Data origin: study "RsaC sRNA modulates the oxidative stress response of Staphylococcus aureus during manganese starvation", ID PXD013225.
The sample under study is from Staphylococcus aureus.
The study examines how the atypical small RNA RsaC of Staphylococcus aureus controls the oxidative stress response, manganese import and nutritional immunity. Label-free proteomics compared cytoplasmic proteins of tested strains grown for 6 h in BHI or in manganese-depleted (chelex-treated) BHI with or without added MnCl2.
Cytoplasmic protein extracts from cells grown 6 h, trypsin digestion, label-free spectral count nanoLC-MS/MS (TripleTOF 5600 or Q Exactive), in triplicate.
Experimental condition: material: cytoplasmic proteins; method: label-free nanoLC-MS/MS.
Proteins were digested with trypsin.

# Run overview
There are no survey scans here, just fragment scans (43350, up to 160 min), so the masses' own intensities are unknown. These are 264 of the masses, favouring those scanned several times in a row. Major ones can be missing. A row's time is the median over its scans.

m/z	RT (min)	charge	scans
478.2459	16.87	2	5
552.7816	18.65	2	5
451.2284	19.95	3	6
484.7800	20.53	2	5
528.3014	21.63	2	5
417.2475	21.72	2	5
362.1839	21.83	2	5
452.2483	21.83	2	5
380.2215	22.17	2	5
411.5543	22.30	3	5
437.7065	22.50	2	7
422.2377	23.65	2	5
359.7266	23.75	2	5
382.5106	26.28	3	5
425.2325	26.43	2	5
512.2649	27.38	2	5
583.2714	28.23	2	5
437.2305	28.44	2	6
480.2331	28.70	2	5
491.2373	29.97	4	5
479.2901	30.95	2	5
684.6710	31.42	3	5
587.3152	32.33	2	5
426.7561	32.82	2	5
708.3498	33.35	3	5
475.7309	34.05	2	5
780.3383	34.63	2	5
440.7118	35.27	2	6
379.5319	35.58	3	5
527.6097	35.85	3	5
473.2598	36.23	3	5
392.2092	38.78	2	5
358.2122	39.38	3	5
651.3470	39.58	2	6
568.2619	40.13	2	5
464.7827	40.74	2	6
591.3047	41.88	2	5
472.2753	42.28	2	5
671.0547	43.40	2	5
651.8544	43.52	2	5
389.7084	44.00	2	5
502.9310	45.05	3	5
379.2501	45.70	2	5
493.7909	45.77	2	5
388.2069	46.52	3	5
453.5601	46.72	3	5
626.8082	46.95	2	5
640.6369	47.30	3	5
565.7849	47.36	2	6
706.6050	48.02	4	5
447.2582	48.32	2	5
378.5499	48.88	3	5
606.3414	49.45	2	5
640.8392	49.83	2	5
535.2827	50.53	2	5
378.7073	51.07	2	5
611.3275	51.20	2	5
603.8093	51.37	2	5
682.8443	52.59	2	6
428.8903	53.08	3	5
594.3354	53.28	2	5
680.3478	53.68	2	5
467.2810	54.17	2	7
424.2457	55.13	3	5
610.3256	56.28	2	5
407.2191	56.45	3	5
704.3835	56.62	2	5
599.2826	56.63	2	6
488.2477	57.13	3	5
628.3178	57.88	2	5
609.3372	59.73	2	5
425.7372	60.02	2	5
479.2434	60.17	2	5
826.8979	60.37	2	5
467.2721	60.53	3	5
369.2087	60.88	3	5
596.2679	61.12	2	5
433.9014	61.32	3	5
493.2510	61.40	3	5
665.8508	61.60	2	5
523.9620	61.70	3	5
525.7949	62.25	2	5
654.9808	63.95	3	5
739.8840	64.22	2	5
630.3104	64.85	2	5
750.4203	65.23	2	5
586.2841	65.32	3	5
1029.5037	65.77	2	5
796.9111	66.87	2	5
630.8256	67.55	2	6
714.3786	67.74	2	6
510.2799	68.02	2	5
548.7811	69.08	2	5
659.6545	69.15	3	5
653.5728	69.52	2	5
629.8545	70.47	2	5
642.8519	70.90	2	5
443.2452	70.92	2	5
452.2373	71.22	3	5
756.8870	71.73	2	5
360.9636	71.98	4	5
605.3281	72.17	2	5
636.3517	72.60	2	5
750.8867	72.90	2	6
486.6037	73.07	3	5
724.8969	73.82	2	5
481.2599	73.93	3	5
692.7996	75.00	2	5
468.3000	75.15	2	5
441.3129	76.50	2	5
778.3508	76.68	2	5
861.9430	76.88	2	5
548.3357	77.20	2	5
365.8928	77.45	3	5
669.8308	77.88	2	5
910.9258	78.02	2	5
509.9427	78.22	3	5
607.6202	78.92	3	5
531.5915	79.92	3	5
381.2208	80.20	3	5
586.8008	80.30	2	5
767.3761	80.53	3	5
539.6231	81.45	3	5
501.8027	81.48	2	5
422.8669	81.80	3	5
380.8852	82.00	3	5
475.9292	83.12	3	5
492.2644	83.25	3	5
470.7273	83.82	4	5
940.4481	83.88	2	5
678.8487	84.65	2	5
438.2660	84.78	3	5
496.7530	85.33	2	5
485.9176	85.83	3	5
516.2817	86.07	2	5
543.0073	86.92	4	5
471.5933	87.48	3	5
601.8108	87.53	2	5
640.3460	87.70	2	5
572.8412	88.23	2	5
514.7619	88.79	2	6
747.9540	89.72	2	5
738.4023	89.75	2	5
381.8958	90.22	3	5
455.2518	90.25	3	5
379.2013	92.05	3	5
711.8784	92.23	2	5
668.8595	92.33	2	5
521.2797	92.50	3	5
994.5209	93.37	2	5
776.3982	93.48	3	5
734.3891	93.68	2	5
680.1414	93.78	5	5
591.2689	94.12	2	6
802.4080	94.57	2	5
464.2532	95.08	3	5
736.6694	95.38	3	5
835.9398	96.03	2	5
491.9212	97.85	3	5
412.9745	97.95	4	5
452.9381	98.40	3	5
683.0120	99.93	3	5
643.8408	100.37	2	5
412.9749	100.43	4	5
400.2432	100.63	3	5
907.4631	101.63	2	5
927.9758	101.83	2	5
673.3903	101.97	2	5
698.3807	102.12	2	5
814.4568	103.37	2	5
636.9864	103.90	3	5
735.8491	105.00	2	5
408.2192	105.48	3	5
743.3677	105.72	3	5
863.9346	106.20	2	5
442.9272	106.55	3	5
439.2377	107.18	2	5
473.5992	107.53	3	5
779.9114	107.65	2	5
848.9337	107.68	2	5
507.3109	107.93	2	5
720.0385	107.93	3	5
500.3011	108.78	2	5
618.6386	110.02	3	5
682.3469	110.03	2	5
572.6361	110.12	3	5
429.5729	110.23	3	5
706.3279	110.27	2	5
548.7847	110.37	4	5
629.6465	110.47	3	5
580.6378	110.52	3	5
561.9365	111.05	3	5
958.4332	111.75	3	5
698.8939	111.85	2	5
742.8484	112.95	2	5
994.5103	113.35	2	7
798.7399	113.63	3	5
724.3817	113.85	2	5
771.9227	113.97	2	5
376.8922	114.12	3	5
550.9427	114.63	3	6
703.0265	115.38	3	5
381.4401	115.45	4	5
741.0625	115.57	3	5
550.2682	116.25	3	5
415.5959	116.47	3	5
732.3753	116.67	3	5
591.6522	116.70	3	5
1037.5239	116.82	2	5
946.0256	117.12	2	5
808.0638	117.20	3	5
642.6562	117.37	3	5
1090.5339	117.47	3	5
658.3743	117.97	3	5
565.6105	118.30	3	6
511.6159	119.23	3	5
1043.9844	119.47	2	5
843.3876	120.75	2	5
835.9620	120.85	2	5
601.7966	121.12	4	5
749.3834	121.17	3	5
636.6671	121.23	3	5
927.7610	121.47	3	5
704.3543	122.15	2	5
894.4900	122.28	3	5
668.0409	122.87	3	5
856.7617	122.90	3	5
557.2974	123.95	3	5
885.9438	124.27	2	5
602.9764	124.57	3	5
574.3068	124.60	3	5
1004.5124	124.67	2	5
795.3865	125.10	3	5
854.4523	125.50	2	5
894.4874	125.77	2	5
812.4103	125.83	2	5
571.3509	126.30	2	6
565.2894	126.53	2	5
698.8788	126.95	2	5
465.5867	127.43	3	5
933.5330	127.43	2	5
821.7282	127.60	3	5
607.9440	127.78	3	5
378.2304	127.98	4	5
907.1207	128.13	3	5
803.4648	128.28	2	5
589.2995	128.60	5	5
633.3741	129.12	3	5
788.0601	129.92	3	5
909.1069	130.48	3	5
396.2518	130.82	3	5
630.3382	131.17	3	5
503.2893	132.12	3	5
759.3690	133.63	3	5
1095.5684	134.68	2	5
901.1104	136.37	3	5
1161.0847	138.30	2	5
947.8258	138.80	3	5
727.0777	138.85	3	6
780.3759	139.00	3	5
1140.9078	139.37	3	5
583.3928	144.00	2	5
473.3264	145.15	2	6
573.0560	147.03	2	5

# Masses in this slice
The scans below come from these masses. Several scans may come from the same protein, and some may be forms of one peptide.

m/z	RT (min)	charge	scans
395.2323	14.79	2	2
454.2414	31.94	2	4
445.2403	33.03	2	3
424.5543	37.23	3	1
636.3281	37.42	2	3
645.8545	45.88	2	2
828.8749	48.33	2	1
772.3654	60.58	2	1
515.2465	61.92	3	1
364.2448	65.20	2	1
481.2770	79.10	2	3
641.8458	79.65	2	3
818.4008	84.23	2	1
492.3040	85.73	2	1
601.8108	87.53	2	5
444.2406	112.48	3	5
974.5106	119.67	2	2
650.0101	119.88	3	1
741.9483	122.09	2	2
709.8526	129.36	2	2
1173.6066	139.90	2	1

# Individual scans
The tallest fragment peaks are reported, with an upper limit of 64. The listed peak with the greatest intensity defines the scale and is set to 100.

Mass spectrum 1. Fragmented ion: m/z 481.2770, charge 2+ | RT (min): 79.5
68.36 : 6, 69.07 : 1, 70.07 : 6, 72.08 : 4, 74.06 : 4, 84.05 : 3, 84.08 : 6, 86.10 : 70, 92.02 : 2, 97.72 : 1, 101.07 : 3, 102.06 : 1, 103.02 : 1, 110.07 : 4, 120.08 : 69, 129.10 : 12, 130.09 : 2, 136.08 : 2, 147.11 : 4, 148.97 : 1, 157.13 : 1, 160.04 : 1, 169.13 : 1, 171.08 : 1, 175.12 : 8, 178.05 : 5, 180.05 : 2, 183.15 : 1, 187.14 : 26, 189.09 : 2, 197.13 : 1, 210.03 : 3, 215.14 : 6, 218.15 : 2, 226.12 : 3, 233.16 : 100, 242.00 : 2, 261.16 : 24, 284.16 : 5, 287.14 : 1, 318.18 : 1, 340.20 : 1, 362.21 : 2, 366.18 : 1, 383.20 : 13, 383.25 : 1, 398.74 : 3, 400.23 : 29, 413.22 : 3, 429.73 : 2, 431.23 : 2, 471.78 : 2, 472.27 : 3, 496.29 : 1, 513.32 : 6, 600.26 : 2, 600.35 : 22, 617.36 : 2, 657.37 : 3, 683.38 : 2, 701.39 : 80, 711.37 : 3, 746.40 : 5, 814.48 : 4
Assignments: 233.16 (a2), 701.39 (y6), 86.10 (imm. L/I), 120.08 (imm. F), 400.23 (y3), 187.14 (internal-IT-CO), 261.16 (b2), 600.35 (y5), 383.20 (y3-NH3), 175.12 (y1), 513.32 (y4), 70.07 (imm. P), 215.14 (internal-IT), 74.06 (imm. T), 814.48 (y7), 101.07 (imm. Q), 398.74 (y7-H2O^2), 226.12 (internal-PQ), 84.05 (imm. Q-NH3), 472.27 (p-H2O^2), 431.23 (b4-H2O), 362.21 (b3), 189.09 (internal-TS), 683.38 (y6-H2O), 171.08 (internal-TS-H2O), 197.13 (internal-IT-H2O), 496.29 (y4-NH3)
Candidate: FITSLPQR - almost certain, 99%
From: Metallophosphoesterase (TMSFP482_11760, A0A5S9C402)

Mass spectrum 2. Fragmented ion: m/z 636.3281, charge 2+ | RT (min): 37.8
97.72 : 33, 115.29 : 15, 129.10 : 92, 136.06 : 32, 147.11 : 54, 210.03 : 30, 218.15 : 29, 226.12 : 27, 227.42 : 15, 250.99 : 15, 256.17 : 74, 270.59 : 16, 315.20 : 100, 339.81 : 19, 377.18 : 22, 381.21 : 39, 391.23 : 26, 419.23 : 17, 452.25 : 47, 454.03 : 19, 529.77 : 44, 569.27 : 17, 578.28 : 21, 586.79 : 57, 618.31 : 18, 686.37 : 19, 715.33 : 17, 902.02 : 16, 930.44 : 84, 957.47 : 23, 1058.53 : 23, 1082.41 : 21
Assignments: 315.20 (y3), 129.10 (y1-H2O), 930.44 (y8), 586.79 (y10^2), 147.11 (y1), 529.77 (y9^2), 218.15 (y2), 1058.53 (y9), 957.47 (b8), 578.28 (y10-NH3^2), 686.37 (y6), 569.27 (b5-NH3), 715.33 (b6)
Candidate: VNKDEEIEPAK - almost certain, 99%
From: L-lactate permease (lctP_1, A0AAE3D4Q4)

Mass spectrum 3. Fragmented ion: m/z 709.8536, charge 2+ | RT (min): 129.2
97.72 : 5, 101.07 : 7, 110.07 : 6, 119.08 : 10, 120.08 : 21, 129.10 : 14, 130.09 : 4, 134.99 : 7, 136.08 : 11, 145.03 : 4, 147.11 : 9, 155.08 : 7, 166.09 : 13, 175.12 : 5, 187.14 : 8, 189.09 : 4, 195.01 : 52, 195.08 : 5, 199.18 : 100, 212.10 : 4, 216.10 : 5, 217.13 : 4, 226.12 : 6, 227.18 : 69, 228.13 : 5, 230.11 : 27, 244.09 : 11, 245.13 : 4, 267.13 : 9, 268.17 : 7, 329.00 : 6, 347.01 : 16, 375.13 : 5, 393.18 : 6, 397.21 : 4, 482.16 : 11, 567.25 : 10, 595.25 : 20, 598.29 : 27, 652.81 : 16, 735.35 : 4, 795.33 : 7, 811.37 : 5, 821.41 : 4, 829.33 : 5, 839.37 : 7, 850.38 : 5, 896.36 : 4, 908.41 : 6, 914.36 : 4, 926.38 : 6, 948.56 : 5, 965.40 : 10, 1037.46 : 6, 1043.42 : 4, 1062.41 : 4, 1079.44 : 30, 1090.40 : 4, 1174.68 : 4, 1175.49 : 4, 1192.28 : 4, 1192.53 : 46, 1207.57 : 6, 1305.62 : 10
Assignments: 199.18 (a2), 227.18 (b2), 1192.53 (y10), 1079.44 (y9), 598.29 (y5), 120.08 (imm. F), 166.09 (y1), 482.16 (internal-NDDH), 965.40 (y8), 1305.62 (y11), 267.13 (y2), 110.07 (imm. H), 850.38 (y7), 228.13 (internal-IN), 821.41 (b7), 189.09 (internal-ST), 735.35 (y6), 1062.41 (y9-NH3), 217.13 (internal-PF-CO), 245.13 (internal-PF), 1175.49 (y10-NH3)
Candidate: ILINDDHPFSTF - almost certain, 99%
From: Metallophosphoesterase (TMSFP482_11760, A0A5S9C402)

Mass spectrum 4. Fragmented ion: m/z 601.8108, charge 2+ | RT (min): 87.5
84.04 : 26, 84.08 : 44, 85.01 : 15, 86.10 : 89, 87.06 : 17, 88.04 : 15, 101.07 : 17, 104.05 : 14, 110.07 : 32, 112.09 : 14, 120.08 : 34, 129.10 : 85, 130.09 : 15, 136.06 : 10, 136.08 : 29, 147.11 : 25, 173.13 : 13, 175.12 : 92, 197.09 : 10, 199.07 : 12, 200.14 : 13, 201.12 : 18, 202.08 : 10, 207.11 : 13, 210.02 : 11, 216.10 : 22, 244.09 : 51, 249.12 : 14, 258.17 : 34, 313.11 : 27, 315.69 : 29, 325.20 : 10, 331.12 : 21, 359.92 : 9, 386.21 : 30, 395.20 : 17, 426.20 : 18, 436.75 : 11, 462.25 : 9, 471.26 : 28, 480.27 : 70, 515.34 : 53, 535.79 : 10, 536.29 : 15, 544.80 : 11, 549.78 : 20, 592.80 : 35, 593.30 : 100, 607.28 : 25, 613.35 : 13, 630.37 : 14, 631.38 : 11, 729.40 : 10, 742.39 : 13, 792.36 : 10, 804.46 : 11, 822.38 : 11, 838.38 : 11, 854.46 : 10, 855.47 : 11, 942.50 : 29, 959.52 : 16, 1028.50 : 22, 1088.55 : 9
Assignments: 593.30 (p-NH3^2), 175.12 (y1), 86.10 (imm. L/I), 480.27 (y8^2), 515.34 (y4), 244.09 (b2), 592.80 (p-H2O^2), 315.69 (y5^2), 942.50 (y8-NH3), 471.26 (y8-H2O^2), 313.11 (b3-H2O), 84.04 (imm. E-H2O), 216.10 (a2), 1028.50 (b9), 331.12 (b3), 426.20 (b4-H2O), 201.12 (internal-SL), 87.06 (a1), 959.52 (y8), 88.04 (imm. D), 112.09 (imm. R-NH3), 630.37 (y5), 742.39 (y6-NH3), 613.35 (y5-NH3), 173.13 (internal-SL-CO), 855.47 (y7-NH3), 544.80 (y9^2), 436.75 (y7^2), 535.79 (y9-H2O^2)
Candidate: NESLEDALRR - almost certain, 99%
From: Small ribosomal subunit protein bS21 (rpsU, P66520)

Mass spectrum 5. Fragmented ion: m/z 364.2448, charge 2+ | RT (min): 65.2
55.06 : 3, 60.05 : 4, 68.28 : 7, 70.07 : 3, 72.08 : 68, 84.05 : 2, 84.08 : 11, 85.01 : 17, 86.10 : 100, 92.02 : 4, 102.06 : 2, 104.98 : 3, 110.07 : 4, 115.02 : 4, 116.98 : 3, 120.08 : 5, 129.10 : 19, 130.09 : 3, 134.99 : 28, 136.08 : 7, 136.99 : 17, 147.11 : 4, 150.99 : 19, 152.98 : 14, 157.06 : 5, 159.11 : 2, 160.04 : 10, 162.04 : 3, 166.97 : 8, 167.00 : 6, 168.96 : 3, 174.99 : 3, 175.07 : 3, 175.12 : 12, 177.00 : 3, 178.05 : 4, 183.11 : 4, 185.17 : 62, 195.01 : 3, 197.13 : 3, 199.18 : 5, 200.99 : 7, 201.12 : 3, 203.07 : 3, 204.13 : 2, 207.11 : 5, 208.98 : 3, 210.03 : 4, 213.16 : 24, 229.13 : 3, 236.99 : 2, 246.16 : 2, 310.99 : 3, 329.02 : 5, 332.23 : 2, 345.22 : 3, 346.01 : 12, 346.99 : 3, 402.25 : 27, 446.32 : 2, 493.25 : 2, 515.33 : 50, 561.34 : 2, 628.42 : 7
Assignments: 86.10 (imm. L/I), 72.08 (imm. V), 185.17 (a2), 515.33 (y5), 402.25 (y4), 213.16 (b2), 175.12 (y1), 628.42 (y6), 229.13 (y2-NH3), 345.22 (y3), 246.16 (y2)
Candidate: VLLGVAR - almost certain, 99%
From: SsrA-binding protein (smpB, P66862)

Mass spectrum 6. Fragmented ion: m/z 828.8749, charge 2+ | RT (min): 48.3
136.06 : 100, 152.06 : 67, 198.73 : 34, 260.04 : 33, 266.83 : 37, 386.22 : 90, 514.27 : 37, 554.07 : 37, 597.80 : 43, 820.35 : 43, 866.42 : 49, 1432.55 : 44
Assignments: 386.22 (y3), 866.42 (y7), 820.35 (p-NH3^2), 514.27 (y4)
Candidate: TTEMNDVTNHQPNR - about even, 60%
From: DUF4870 domain-containing protein (ACR79_07830, A0A0D3QAD8), if the peptide is right

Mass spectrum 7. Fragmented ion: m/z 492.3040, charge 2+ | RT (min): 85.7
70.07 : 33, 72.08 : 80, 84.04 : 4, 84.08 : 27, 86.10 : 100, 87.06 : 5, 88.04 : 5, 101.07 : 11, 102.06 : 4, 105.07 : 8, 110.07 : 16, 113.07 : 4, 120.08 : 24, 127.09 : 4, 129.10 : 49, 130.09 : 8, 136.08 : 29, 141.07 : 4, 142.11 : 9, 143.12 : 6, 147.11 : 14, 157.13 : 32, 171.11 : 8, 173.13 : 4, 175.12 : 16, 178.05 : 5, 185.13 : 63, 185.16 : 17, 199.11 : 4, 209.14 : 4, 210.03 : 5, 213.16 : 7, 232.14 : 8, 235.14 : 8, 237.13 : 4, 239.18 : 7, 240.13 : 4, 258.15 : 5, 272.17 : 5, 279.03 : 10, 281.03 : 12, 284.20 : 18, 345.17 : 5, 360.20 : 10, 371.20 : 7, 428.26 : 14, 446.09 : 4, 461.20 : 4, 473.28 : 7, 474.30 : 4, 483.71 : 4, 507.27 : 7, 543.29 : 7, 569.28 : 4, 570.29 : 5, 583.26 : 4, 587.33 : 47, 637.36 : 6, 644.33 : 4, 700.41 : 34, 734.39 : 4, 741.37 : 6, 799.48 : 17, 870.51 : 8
Assignments: 86.10 (imm. L/I), 72.08 (imm. V), 185.13 (b2), 587.33 (y5), 700.41 (y6), 157.13 (a2), 284.20 (b3), 185.16 (internal-VI-CO), 799.48 (y7), 175.12 (y1), 101.07 (imm. Q), 360.20 (y3), 232.14 (y2), 870.51 (y8), 171.11 (internal-AV), 473.28 (y4), 213.16 (internal-VI), 143.12 (internal-AV-CO), 87.06 (imm. N), 84.04 (imm. Q-NH3)
Candidate: LAVINLQGR - almost certain, 99%
From: Metallophosphoesterase (TMSFP482_11760, A0A5S9C402)

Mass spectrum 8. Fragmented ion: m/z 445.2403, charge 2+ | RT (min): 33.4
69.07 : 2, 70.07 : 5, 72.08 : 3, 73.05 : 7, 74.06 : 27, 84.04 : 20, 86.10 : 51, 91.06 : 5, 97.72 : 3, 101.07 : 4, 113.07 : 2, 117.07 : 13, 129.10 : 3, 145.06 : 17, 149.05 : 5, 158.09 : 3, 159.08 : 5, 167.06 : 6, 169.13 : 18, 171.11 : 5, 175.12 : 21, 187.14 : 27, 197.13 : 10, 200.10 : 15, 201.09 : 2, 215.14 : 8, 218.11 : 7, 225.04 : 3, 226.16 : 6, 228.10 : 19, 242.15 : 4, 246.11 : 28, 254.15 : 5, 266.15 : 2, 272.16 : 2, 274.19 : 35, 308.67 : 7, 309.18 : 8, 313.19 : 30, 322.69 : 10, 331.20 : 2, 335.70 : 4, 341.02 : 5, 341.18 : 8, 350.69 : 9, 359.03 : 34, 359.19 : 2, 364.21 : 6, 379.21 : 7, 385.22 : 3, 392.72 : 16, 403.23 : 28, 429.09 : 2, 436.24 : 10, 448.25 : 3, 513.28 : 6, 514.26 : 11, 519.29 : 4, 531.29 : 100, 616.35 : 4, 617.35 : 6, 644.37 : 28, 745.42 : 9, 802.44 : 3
Assignments: 531.29 (y4), 86.10 (imm. L/I), 274.19 (y2), 403.23 (y3), 644.37 (y5), 246.11 (b3), 187.14 (internal-TI-CO), 74.06 (imm. T), 175.12 (y1), 84.04 (imm. E-H2O), 228.10 (b3-H2O), 145.06 (b2), 392.72 (y7-H2O^2), 117.07 (a2), 514.26 (y4-NH3), 197.13 (internal-TI-H2O), 322.69 (y5^2), 436.24 (p-H2O^2), 745.42 (y6), 215.14 (internal-TI), 341.18 (b4-H2O), 218.11 (a3), 513.28 (y4-H2O), 364.21 (y6-H2O^2), 159.08 (internal-GT), 242.15 (internal-IQ), 101.07 (imm. Q), 802.44 (y7), 158.09 (y1-NH3), 72.08 (imm. V), 385.22 (y3-H2O), 331.20 (a4), 359.19 (b4), 266.15 (y4^2)
Candidate: SGTIQEVR - almost certain, 99%
From: Small ribosomal subunit protein bS21 (rpsU, P66520)
Probable co-eluting peptide: LGTPAATTR (2+, m/z 444.25): 171.11 (b2), 272.16 (b3), 448.25 (y4), 519.29 (y5), 616.35 (y6)

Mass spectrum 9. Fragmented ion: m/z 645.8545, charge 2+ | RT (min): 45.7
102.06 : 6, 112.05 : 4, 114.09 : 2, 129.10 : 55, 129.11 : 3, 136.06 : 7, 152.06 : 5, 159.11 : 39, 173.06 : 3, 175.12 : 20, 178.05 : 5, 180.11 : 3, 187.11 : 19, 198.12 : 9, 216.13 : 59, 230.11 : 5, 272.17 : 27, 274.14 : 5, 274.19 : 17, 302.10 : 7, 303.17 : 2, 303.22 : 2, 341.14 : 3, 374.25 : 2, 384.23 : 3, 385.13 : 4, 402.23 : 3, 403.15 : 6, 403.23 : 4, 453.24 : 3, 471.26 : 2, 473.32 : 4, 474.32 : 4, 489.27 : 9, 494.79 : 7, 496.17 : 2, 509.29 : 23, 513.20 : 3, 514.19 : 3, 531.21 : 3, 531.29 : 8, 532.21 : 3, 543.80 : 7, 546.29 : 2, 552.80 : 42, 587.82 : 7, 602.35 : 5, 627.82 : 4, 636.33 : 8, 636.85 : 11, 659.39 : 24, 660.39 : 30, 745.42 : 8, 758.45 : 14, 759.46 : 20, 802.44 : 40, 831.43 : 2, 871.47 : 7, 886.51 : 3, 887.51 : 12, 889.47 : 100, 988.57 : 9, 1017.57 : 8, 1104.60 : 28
Relative to scan 8, this peptide measures about 401.23 Da heavier. The peaks in common include that scan's y1, y2, y3, y4, y6 and y7. Shifted by that mass: scan 8's b2 to 546.29 (b6 here).
Assignments: 889.47 (y8), 216.13 (internal-SK), 552.80 (y10^2), 802.44 (y7), 159.11 (a2), 1104.60 (y10), 509.29 (y9^2), 175.12 (y1), 187.11 (b2), 274.19 (y2), 636.85 (p-H2O^2), 489.27 (b5), 198.12 (internal-SK-H2O), 531.29 (y4), 1017.57 (y9), 745.42 (y6), 543.80 (y10-H2O^2), 102.06 (imm. E), 274.14 (b3), 403.23 (y3), 129.11 (imm. R), 402.23 (b4), 384.23 (b4-H2O), 546.29 (b6), 303.17 (internal-SKS), 471.26 (b5-H2O)
Candidate: SVSKSGTIQEVR - almost certain, 99%
From: Small ribosomal subunit protein bS21 (rpsU, P66520)

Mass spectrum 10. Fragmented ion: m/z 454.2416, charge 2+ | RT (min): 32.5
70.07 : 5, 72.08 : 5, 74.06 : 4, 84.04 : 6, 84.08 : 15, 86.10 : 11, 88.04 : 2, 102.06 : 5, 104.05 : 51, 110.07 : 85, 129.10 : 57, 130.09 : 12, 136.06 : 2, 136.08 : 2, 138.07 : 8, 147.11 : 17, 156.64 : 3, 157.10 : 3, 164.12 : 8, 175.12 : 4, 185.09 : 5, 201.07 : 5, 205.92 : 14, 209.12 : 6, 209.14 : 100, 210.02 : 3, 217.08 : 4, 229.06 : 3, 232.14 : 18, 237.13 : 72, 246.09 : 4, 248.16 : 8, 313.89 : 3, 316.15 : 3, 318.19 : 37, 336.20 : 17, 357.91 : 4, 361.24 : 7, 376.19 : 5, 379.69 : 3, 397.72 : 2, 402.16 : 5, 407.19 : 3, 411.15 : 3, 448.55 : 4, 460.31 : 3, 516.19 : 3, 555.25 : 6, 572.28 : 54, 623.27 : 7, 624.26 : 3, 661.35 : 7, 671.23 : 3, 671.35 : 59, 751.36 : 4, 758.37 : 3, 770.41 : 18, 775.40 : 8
Assignments: 209.14 (a2), 110.07 (imm. H), 237.13 (b2), 671.35 (y6), 572.28 (y5), 318.19 (b3-H2O), 232.14 (y2), 770.41 (y7), 336.20 (b3), 84.04 (imm. E-H2O), 555.25 (y5-NH3), 70.07 (imm. P), 102.06 (imm. E), 72.08 (imm. V), 175.12 (y1)
Candidate: HVVPNEGR - almost certain, 99%
From: Metallophosphoesterase (TMSFP482_11760, A0A5S9C402)

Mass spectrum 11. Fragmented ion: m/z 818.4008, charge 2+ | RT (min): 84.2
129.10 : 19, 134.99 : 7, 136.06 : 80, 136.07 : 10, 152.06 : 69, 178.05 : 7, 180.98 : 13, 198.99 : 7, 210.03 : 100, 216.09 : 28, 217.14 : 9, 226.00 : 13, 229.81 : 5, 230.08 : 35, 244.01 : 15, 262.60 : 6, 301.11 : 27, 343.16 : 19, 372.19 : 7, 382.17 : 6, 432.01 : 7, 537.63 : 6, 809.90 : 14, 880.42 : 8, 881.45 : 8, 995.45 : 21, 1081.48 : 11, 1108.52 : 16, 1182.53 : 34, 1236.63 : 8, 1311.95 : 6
Assignments: 301.11 (b3), 995.45 (y8), 1108.52 (y9), 809.90 (p-NH3^2), 880.42 (y7), 1236.63 (y10), 382.17 (b4-H2O)
Candidate: ANDVKIDGNQFVC[+57.0215]R - highly likely, 90%
From: CDP-glycerol glycerophosphotransferase family protein (G0X02_03340, A0A6G4IRQ8)

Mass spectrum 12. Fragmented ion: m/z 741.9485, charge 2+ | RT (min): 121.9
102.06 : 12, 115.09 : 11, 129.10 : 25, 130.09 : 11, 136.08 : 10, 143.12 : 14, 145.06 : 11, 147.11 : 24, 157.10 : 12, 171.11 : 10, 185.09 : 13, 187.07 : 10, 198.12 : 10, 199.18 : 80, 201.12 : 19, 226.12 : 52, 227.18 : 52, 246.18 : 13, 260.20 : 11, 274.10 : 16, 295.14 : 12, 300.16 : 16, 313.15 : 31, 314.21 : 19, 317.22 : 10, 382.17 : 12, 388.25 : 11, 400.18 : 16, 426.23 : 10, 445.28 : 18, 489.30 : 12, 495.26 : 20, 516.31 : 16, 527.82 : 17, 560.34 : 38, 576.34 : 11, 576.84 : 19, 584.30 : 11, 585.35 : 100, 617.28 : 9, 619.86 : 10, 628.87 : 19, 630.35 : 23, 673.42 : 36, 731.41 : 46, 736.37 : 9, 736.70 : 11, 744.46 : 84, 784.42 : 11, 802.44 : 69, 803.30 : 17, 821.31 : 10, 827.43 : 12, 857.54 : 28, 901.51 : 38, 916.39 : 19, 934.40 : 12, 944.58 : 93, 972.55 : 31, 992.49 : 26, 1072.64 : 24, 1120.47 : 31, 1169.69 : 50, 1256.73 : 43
Assignments: 585.35 (y12^2), 944.58 (y10), 744.46 (y8), 199.18 (a2), 226.12 (internal-PQ), 227.18 (b2), 1169.69 (y12), 1256.73 (y13), 560.34 (y6), 673.42 (y7), 313.15 (internal-SPQ), 857.54 (y9), 129.10 (y1-H2O), 1072.64 (y11), 147.11 (y1), 201.12 (internal-IS), 314.21 (b3), 628.87 (y13^2), 576.84 (y12-NH3^2), 527.82 (y11-H2O^2), 400.18 (internal-SPQS), 143.12 (internal-AV-CO), 246.18 (y2), 185.09 (internal-SP), 489.30 (y5), 295.14 (internal-SPQ-H2O), 157.10 (internal-SP-CO), 388.25 (y4), 130.09 (y1-NH3), 576.34 (y12-H2O^2), 198.12 (internal-PQ-CO), 619.86 (y13-H2O^2), 317.22 (y3), 171.11 (internal-AV), 426.23 (internal-ISPQ)
Candidate: LISPQSIAIATAAVK - almost certain, 99%
From: L-lactate permease (lctP_1, A0AAE3D4Q4)

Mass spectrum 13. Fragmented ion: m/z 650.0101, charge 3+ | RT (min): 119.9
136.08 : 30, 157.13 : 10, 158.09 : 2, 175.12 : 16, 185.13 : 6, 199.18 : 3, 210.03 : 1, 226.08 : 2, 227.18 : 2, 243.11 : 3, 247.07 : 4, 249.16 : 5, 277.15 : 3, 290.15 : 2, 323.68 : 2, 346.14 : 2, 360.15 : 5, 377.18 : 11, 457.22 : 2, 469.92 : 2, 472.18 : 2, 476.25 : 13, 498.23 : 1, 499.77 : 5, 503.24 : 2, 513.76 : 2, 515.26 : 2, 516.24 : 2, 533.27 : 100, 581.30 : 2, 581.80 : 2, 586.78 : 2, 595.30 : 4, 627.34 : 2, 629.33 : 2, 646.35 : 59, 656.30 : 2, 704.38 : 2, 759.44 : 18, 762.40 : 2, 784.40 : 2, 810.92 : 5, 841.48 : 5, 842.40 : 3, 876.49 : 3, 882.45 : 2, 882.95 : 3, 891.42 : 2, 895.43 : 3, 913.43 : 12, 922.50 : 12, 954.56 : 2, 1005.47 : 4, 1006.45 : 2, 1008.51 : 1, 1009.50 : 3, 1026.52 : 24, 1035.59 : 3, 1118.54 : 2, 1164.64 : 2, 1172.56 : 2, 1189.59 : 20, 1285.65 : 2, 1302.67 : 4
Assignments: 533.27 (y5), 646.35 (y6), 136.08 (imm. Y), 1026.52 (b9), 1189.59 (b10), 759.44 (y7), 175.12 (y1), 476.25 (y4), 913.43 (b8), 922.50 (y8), 377.18 (y3), 157.13 (a2), 185.13 (b2), 249.16 (internal-LY-CO), 360.15 (y3-NH3), 1302.67 (b11), 595.30 (b10^2), 277.15 (internal-LY), 1009.50 (b9-NH3), 1035.59 (y9), 895.43 (b8-H2O), 882.95 (y15^2 M+1), 199.18 (internal-IL-CO), 243.11 (internal-NQ), 1172.56 (b10-NH3), 457.22 (b8^2), 656.30 (b6), 290.15 (y2), 704.38 (y12^2), 323.68 (y6^2), 882.45 (y15^2), 784.40 (b7), 586.78 (b10-NH3^2), 516.24 (y5-NH3), 158.09 (y1-NH3), 472.18 (internal-NQND), 1164.64 (y10), 227.18 (internal-IL), 513.76 (b9^2), 515.26 (y5-H2O), 1285.65 (b11-NH3), 1008.51 (b9-H2O)
Candidate: ALNQNDKELYILGVSDR - almost certain, 99%
From: Anti-sigma-B factor antagonist (rsbV, P66837)

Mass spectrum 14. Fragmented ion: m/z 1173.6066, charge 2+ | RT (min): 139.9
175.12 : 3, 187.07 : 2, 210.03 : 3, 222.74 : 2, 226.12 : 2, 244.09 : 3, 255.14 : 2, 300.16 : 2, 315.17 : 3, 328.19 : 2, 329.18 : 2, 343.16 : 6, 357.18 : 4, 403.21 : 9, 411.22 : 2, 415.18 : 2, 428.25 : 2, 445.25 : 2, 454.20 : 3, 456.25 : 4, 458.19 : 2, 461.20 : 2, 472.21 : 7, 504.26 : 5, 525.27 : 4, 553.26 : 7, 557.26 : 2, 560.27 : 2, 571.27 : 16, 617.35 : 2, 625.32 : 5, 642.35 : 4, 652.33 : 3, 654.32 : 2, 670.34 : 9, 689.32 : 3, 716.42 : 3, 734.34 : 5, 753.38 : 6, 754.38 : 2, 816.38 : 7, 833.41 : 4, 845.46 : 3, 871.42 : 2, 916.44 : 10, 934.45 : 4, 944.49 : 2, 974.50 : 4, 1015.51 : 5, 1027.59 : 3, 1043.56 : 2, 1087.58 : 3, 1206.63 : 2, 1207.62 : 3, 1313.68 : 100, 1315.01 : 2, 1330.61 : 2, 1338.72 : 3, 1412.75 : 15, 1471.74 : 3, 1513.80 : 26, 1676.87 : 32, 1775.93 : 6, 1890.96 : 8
Assignments: 1313.68 (y11), 1676.87 (y14), 1513.80 (y13), 571.27 (b6), 1412.75 (y12), 916.44 (b9-H2O), 670.34 (b7), 403.21 (y3), 1890.96 (y16), 553.26 (b6-H2O), 1775.93 (y15), 343.16 (b4), 1015.51 (b10-H2O), 504.26 (y4), 833.41 (b8), 642.35 (a7), 357.18 (internal-GGEL), 456.25 (b5), 974.50 (y8), 934.45 (b9), 1087.58 (y9), 175.12 (y1), 315.17 (a4), 845.46 (y7), 716.42 (y6), 244.09 (internal-GGE), 652.33 (b7-H2O), 300.16 (internal-GEL), 415.18 (internal-GELD), 187.07 (internal-GE), 328.19 (internal-LDV), 617.35 (y5), 428.25 (a5)
Candidate: VGGELDVYTVPELEEVLTPMR - highly likely, 90%
From: Anti-sigma-B factor antagonist (rsbV, P66837)

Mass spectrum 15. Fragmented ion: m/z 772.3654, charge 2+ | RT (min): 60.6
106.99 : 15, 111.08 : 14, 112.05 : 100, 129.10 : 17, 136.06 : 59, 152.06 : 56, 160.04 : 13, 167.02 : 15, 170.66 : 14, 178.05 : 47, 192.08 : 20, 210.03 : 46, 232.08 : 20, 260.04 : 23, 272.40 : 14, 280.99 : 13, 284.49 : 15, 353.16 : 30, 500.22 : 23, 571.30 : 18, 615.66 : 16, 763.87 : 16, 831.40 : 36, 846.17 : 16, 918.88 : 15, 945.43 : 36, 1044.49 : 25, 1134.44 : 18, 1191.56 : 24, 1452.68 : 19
Assignments: 945.43 (y9), 831.40 (y8), 353.16 (b3), 1044.49 (y10), 1191.56 (y11), 500.22 (b4)
Candidate: NTHFVNPTGAENSR - highly likely, 90%
From: Pencillin binding protein 4 (pbpD, Q53613)

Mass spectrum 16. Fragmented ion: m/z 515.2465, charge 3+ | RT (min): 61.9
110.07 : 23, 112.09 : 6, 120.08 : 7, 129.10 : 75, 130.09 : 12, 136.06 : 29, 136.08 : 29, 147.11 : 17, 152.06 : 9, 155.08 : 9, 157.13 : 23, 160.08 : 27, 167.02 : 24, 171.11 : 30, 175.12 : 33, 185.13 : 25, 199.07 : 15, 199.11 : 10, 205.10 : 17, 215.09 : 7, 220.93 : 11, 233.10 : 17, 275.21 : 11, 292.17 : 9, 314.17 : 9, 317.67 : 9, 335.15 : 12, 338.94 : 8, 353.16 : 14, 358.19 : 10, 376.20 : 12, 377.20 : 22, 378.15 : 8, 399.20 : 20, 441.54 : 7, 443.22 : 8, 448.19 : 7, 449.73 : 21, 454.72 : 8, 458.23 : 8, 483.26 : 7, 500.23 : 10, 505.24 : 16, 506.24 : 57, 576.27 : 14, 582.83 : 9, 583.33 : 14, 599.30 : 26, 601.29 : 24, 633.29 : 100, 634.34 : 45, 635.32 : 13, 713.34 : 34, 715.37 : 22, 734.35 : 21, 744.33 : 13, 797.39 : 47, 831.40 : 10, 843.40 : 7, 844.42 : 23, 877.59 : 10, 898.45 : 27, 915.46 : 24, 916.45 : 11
The same neutral mass as scan 15, at another charge. Recurring here: scan 15's b3, b4 and y8.
Assignments: 633.29 (y6), 713.34 (b6), 175.12 (y1), 599.30 (b5), 110.07 (imm. H), 734.35 (y7), 505.24 (y4), 199.07 (b2-NH3), 353.16 (b3), 576.27 (y5), 335.15 (b3-H2O), 376.20 (y3), 500.23 (b4), 358.19 (y3-H2O), 831.40 (y8), 120.08 (imm. F), 112.09 (imm. R-NH3)
Candidate: NTHFVNPTGAENSR - almost certain, 99%
From: Pencillin binding protein 4 (pbpD, Q53613)

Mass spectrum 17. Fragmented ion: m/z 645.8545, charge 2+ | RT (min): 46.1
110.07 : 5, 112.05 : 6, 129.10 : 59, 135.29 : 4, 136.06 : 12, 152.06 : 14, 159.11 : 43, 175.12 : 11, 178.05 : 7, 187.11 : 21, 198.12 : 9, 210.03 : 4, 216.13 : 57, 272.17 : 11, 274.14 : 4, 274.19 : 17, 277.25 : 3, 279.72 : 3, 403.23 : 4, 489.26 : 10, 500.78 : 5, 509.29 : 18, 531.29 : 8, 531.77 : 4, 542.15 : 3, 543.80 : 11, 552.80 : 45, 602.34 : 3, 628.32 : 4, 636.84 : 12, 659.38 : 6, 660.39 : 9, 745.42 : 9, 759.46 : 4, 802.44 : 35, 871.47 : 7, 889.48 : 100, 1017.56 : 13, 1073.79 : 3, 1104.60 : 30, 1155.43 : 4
Same precursor as scan 9 and at about the same time. The peaks in common include scan 9's y4, y6, y7, y8, y9, y9^2, y10 and y10^2.
Assignments: 889.48 (y8), 216.13 (internal-SK), 552.80 (y10^2), 159.11 (a2), 802.44 (y7), 1104.60 (y10), 187.11 (b2), 509.29 (y9^2), 274.19 (y2), 1017.56 (y9), 636.84 (p-H2O^2), 175.12 (y1), 543.80 (y10-H2O^2), 489.26 (b5), 198.12 (internal-SK-H2O), 745.42 (y6), 531.29 (y4), 871.47 (b9-NH3), 500.78 (y9-NH3^2), 274.14 (b3), 403.23 (y3), 602.34 (y11^2)
Candidate: SVSKSGTIQEVR - almost certain, 99%
From: Small ribosomal subunit protein bS21 (rpsU, P66520)

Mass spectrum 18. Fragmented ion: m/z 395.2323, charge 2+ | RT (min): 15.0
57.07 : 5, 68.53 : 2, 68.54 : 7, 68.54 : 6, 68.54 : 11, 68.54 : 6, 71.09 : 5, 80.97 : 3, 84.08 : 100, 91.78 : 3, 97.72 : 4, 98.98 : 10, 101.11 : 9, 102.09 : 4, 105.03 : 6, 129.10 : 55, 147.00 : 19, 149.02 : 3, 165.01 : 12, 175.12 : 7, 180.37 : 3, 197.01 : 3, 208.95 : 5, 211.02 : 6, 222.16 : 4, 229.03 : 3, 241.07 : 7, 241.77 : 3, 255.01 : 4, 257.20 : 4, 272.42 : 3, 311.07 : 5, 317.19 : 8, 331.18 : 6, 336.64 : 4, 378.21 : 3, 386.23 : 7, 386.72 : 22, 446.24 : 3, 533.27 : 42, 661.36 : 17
Assignments: 84.08 (imm. K-NH3), 533.27 (y5), 386.72 (p-NH3^2), 661.36 (y6), 101.11 (a1), 317.19 (y3), 175.12 (y1), 386.23 (p-H2O^2), 331.18 (y6^2), 257.20 (b2), 446.24 (y4)
Candidate: KKSEAAR - almost certain, 99%
From: Small ribosomal subunit protein bS21 (rpsU, P66520)

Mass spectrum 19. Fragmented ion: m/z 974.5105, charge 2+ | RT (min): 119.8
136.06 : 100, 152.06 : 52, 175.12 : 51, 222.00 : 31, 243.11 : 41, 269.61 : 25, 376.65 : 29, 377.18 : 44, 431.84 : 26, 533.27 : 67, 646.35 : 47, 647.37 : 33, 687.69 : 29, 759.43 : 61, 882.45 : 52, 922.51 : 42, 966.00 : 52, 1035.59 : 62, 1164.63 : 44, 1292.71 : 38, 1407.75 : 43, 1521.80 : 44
The same neutral mass as scan 13, in a different charge state and at about the same time. Recurring here: scan 13's y3, y5, y6, y7, y8, y9, y10 and y15^2.
Assignments: 533.27 (y5), 1035.59 (y9), 759.43 (y7), 882.45 (y15^2), 966.00 (p-NH3^2), 175.12 (y1), 646.35 (y6), 1521.80 (y13), 1164.63 (y10), 377.18 (y3), 1407.75 (y12), 922.51 (y8), 243.11 (internal-NQ), 1292.71 (y11)
Candidate: ALNQNDKELYILGVSDR - almost certain, 99%
From: Anti-sigma-B factor antagonist (rsbV, P66837)

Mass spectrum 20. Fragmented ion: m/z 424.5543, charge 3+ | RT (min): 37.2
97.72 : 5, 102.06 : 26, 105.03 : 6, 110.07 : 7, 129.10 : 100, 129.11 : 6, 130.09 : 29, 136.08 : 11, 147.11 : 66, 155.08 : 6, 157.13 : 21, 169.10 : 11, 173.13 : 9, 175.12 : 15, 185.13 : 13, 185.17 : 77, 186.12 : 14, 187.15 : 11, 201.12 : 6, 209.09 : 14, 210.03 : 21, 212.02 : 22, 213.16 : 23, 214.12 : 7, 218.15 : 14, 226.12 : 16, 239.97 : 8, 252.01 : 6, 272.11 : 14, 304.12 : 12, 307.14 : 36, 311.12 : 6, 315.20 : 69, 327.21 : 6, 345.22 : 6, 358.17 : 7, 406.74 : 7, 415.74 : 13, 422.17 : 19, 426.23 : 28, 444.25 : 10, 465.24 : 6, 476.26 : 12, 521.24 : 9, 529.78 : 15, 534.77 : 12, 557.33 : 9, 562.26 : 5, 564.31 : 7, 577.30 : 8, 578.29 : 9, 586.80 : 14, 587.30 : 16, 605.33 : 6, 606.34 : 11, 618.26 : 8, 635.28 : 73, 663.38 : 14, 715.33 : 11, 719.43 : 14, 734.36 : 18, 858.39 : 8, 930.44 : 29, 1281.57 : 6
Same neutral mass as scan 2, at another charge. Shared peaks include scan 2's b6, y1, y2, y3, y8, y9^2 and y10^2.
Assignments: 129.10 (y1-H2O), 315.20 (y3), 147.11 (y1), 130.09 (y1-NH3), 930.44 (y8), 426.23 (y4-H2O), 102.06 (imm. E), 587.30 (y10^2 M+1), 529.78 (y9^2), 218.15 (y2), 586.80 (y10^2), 186.12 (a2), 715.33 (b6), 444.25 (y4), 557.33 (y5), 578.29 (y10-NH3^2), 214.12 (b2), 358.17 (b6^2), 201.12 (y2-NH3)
Candidate: VNKDEEIEPAK - almost certain, 99%
From: L-lactate permease (lctP_1, A0AAE3D4Q4)

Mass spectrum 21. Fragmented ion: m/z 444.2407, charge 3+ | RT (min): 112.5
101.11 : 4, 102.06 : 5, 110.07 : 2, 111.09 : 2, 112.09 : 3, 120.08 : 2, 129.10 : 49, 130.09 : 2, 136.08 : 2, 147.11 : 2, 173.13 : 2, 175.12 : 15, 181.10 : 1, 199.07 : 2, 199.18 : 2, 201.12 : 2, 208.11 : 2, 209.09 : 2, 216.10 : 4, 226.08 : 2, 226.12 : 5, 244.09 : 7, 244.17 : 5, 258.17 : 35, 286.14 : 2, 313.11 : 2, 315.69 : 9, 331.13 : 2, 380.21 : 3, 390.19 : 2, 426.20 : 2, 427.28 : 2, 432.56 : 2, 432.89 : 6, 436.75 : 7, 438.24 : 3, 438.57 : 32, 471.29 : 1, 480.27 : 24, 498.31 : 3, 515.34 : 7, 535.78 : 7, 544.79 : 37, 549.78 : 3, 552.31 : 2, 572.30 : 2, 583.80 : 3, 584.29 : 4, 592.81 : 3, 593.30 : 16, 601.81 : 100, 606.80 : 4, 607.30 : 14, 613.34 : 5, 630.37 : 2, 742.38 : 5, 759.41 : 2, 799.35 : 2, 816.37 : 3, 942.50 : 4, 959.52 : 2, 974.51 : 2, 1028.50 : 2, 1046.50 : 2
Compared with scan 4, the neutral mass is about 128.09 Da heavier. The peaks in common include scan 4's y1, y4, y5, y5^2, y7^2, y8, y8^2 and y9^2.
Assignments: 601.81 (y10^2), 544.79 (y9^2), 258.17 (y4^2), 438.57 (p-NH3^3), 480.27 (y8^2), 593.30 (y10-NH3^2), 175.12 (y1), 315.69 (y5^2), 535.78 (y9-H2O^2), 244.09 (internal-NE), 436.75 (y7^2), 515.34 (y4), 226.12 (b2-NH3), 742.38 (y6-NH3), 102.06 (imm. E), 613.34 (y5-NH3), 216.10 (internal-NE-CO), 101.11 (a1), 942.50 (y8-NH3), 592.81 (y10-H2O^2), 438.24 (p-H2O^3), 816.37 (b7), 380.21 (y6^2), 498.31 (y4-NH3), 112.09 (imm. R-NH3), 630.37 (y5), 572.30 (b5), 427.28 (y3-NH3), 313.11 (internal-NES-H2O), 799.35 (b7-NH3), 173.13 (internal-SL-CO), 959.52 (y8), 226.08 (internal-NE-H2O), 759.41 (y6), 201.12 (internal-SL), 331.13 (internal-NES)
Candidate: KNESLEDALRR - almost certain, 99%
From: Small ribosomal subunit protein bS21 (rpsU, P66520)

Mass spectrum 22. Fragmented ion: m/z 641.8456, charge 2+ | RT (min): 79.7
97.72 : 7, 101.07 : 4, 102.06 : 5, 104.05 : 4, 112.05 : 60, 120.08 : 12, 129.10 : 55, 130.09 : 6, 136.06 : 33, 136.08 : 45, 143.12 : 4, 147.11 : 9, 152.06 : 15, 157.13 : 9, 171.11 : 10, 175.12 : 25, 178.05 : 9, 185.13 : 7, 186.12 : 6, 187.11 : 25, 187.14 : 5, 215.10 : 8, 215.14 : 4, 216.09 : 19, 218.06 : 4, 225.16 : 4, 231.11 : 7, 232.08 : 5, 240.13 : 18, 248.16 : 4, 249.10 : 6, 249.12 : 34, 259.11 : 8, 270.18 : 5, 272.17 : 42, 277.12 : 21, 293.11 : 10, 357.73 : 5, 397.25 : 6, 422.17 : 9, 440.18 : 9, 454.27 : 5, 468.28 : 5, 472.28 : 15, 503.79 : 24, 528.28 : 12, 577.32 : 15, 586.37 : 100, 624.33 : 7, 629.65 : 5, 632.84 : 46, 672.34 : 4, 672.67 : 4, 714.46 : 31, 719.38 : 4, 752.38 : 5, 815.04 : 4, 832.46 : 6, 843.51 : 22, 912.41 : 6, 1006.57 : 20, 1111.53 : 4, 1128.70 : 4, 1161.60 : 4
Assignments: 586.37 (y5), 632.84 (p-H2O^2), 136.08 (imm. Y), 249.12 (a2), 714.46 (y6), 187.11 (internal-SV), 175.12 (y1), 503.79 (y8^2), 843.51 (y7), 277.12 (b2), 1006.57 (y8), 577.32 (y9^2), 120.08 (imm. F), 293.11 (internal-YE), 440.18 (b3), 422.17 (b3-H2O), 259.11 (b2-H2O), 357.73 (y6^2), 102.06 (a1)
Candidate: EFYEKPSVKR - almost certain, 99%
From: Small ribosomal subunit protein bS21 (rpsU, P66520)

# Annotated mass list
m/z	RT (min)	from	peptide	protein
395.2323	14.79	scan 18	KKSEAAR	rpsU
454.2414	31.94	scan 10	HVVPNEGR	Metallophosphoesterase (A0A5S9C402)
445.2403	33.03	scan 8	SGTIQEVR	rpsU
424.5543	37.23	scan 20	VNKDEEIEPAK	L-lactate permease (A0AAE3D4Q4)
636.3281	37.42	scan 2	VNKDEEIEPAK	L-lactate permease (A0AAE3D4Q4)
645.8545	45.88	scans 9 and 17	SVSKSGTIQEVR	rpsU
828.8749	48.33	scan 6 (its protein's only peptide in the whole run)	TTEMNDVTNHQPNR (uncertain)	DUF4870 domain-containing protein (A0A0D3QAD8), if the peptide is right (rests on one peptide)
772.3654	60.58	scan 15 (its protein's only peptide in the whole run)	NTHFVNPTGAENSR	pbpD (rests on one peptide)
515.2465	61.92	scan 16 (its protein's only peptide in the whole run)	NTHFVNPTGAENSR	pbpD (rests on one peptide)
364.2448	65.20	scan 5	VLLGVAR	smpB
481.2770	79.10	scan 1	FITSLPQR	Metallophosphoesterase (A0A5S9C402)
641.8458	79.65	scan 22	EFYEKPSVKR	rpsU
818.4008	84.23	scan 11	ANDVKIDGNQFVC[+57.0215]R	CDP-glycerol glycerophosphotransferase family protein (A0A6G4IRQ8)
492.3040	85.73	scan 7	LAVINLQGR	Metallophosphoesterase (A0A5S9C402)
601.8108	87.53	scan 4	NESLEDALRR	rpsU
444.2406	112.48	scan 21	KNESLEDALRR	rpsU
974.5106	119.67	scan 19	ALNQNDKELYILGVSDR	rsbV
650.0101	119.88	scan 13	ALNQNDKELYILGVSDR	rsbV
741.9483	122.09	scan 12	LISPQSIAIATAAVK	L-lactate permease (A0AAE3D4Q4)
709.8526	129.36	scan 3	ILINDDHPFSTF	Metallophosphoesterase (A0A5S9C402)
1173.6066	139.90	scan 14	VGGELDVYTVPELEEVLTPMR	rsbV

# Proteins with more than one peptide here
- Scans 1, 3, 7 and 10: 4 peptides of Metallophosphoesterase (TMSFP482_11760, A0A5S9C402). These scans cover residues 110-118, 217-232 and 254-265 of its 265 residues.
- Scans 2, 12 and 20: 2 peptides of L-lactate permease (lctP_1, A0AAE3D4Q4). These scans cover residues 278-288 and 485-499 of its 532 residues.
- Scans 4, 8, 9, 17, 18, 21 and 22: 6 peptides of Small ribosomal subunit protein bS21 (rpsU, P66520). These scans cover residues 8-18, 22-33, 36-45 and 47-53 of its 58 residues.
- Scans 13, 14 and 19: 2 peptides of Anti-sigma-B factor antagonist (rsbV, P66837). These scans cover residues 18-38 and 69-85 of its 108 residues.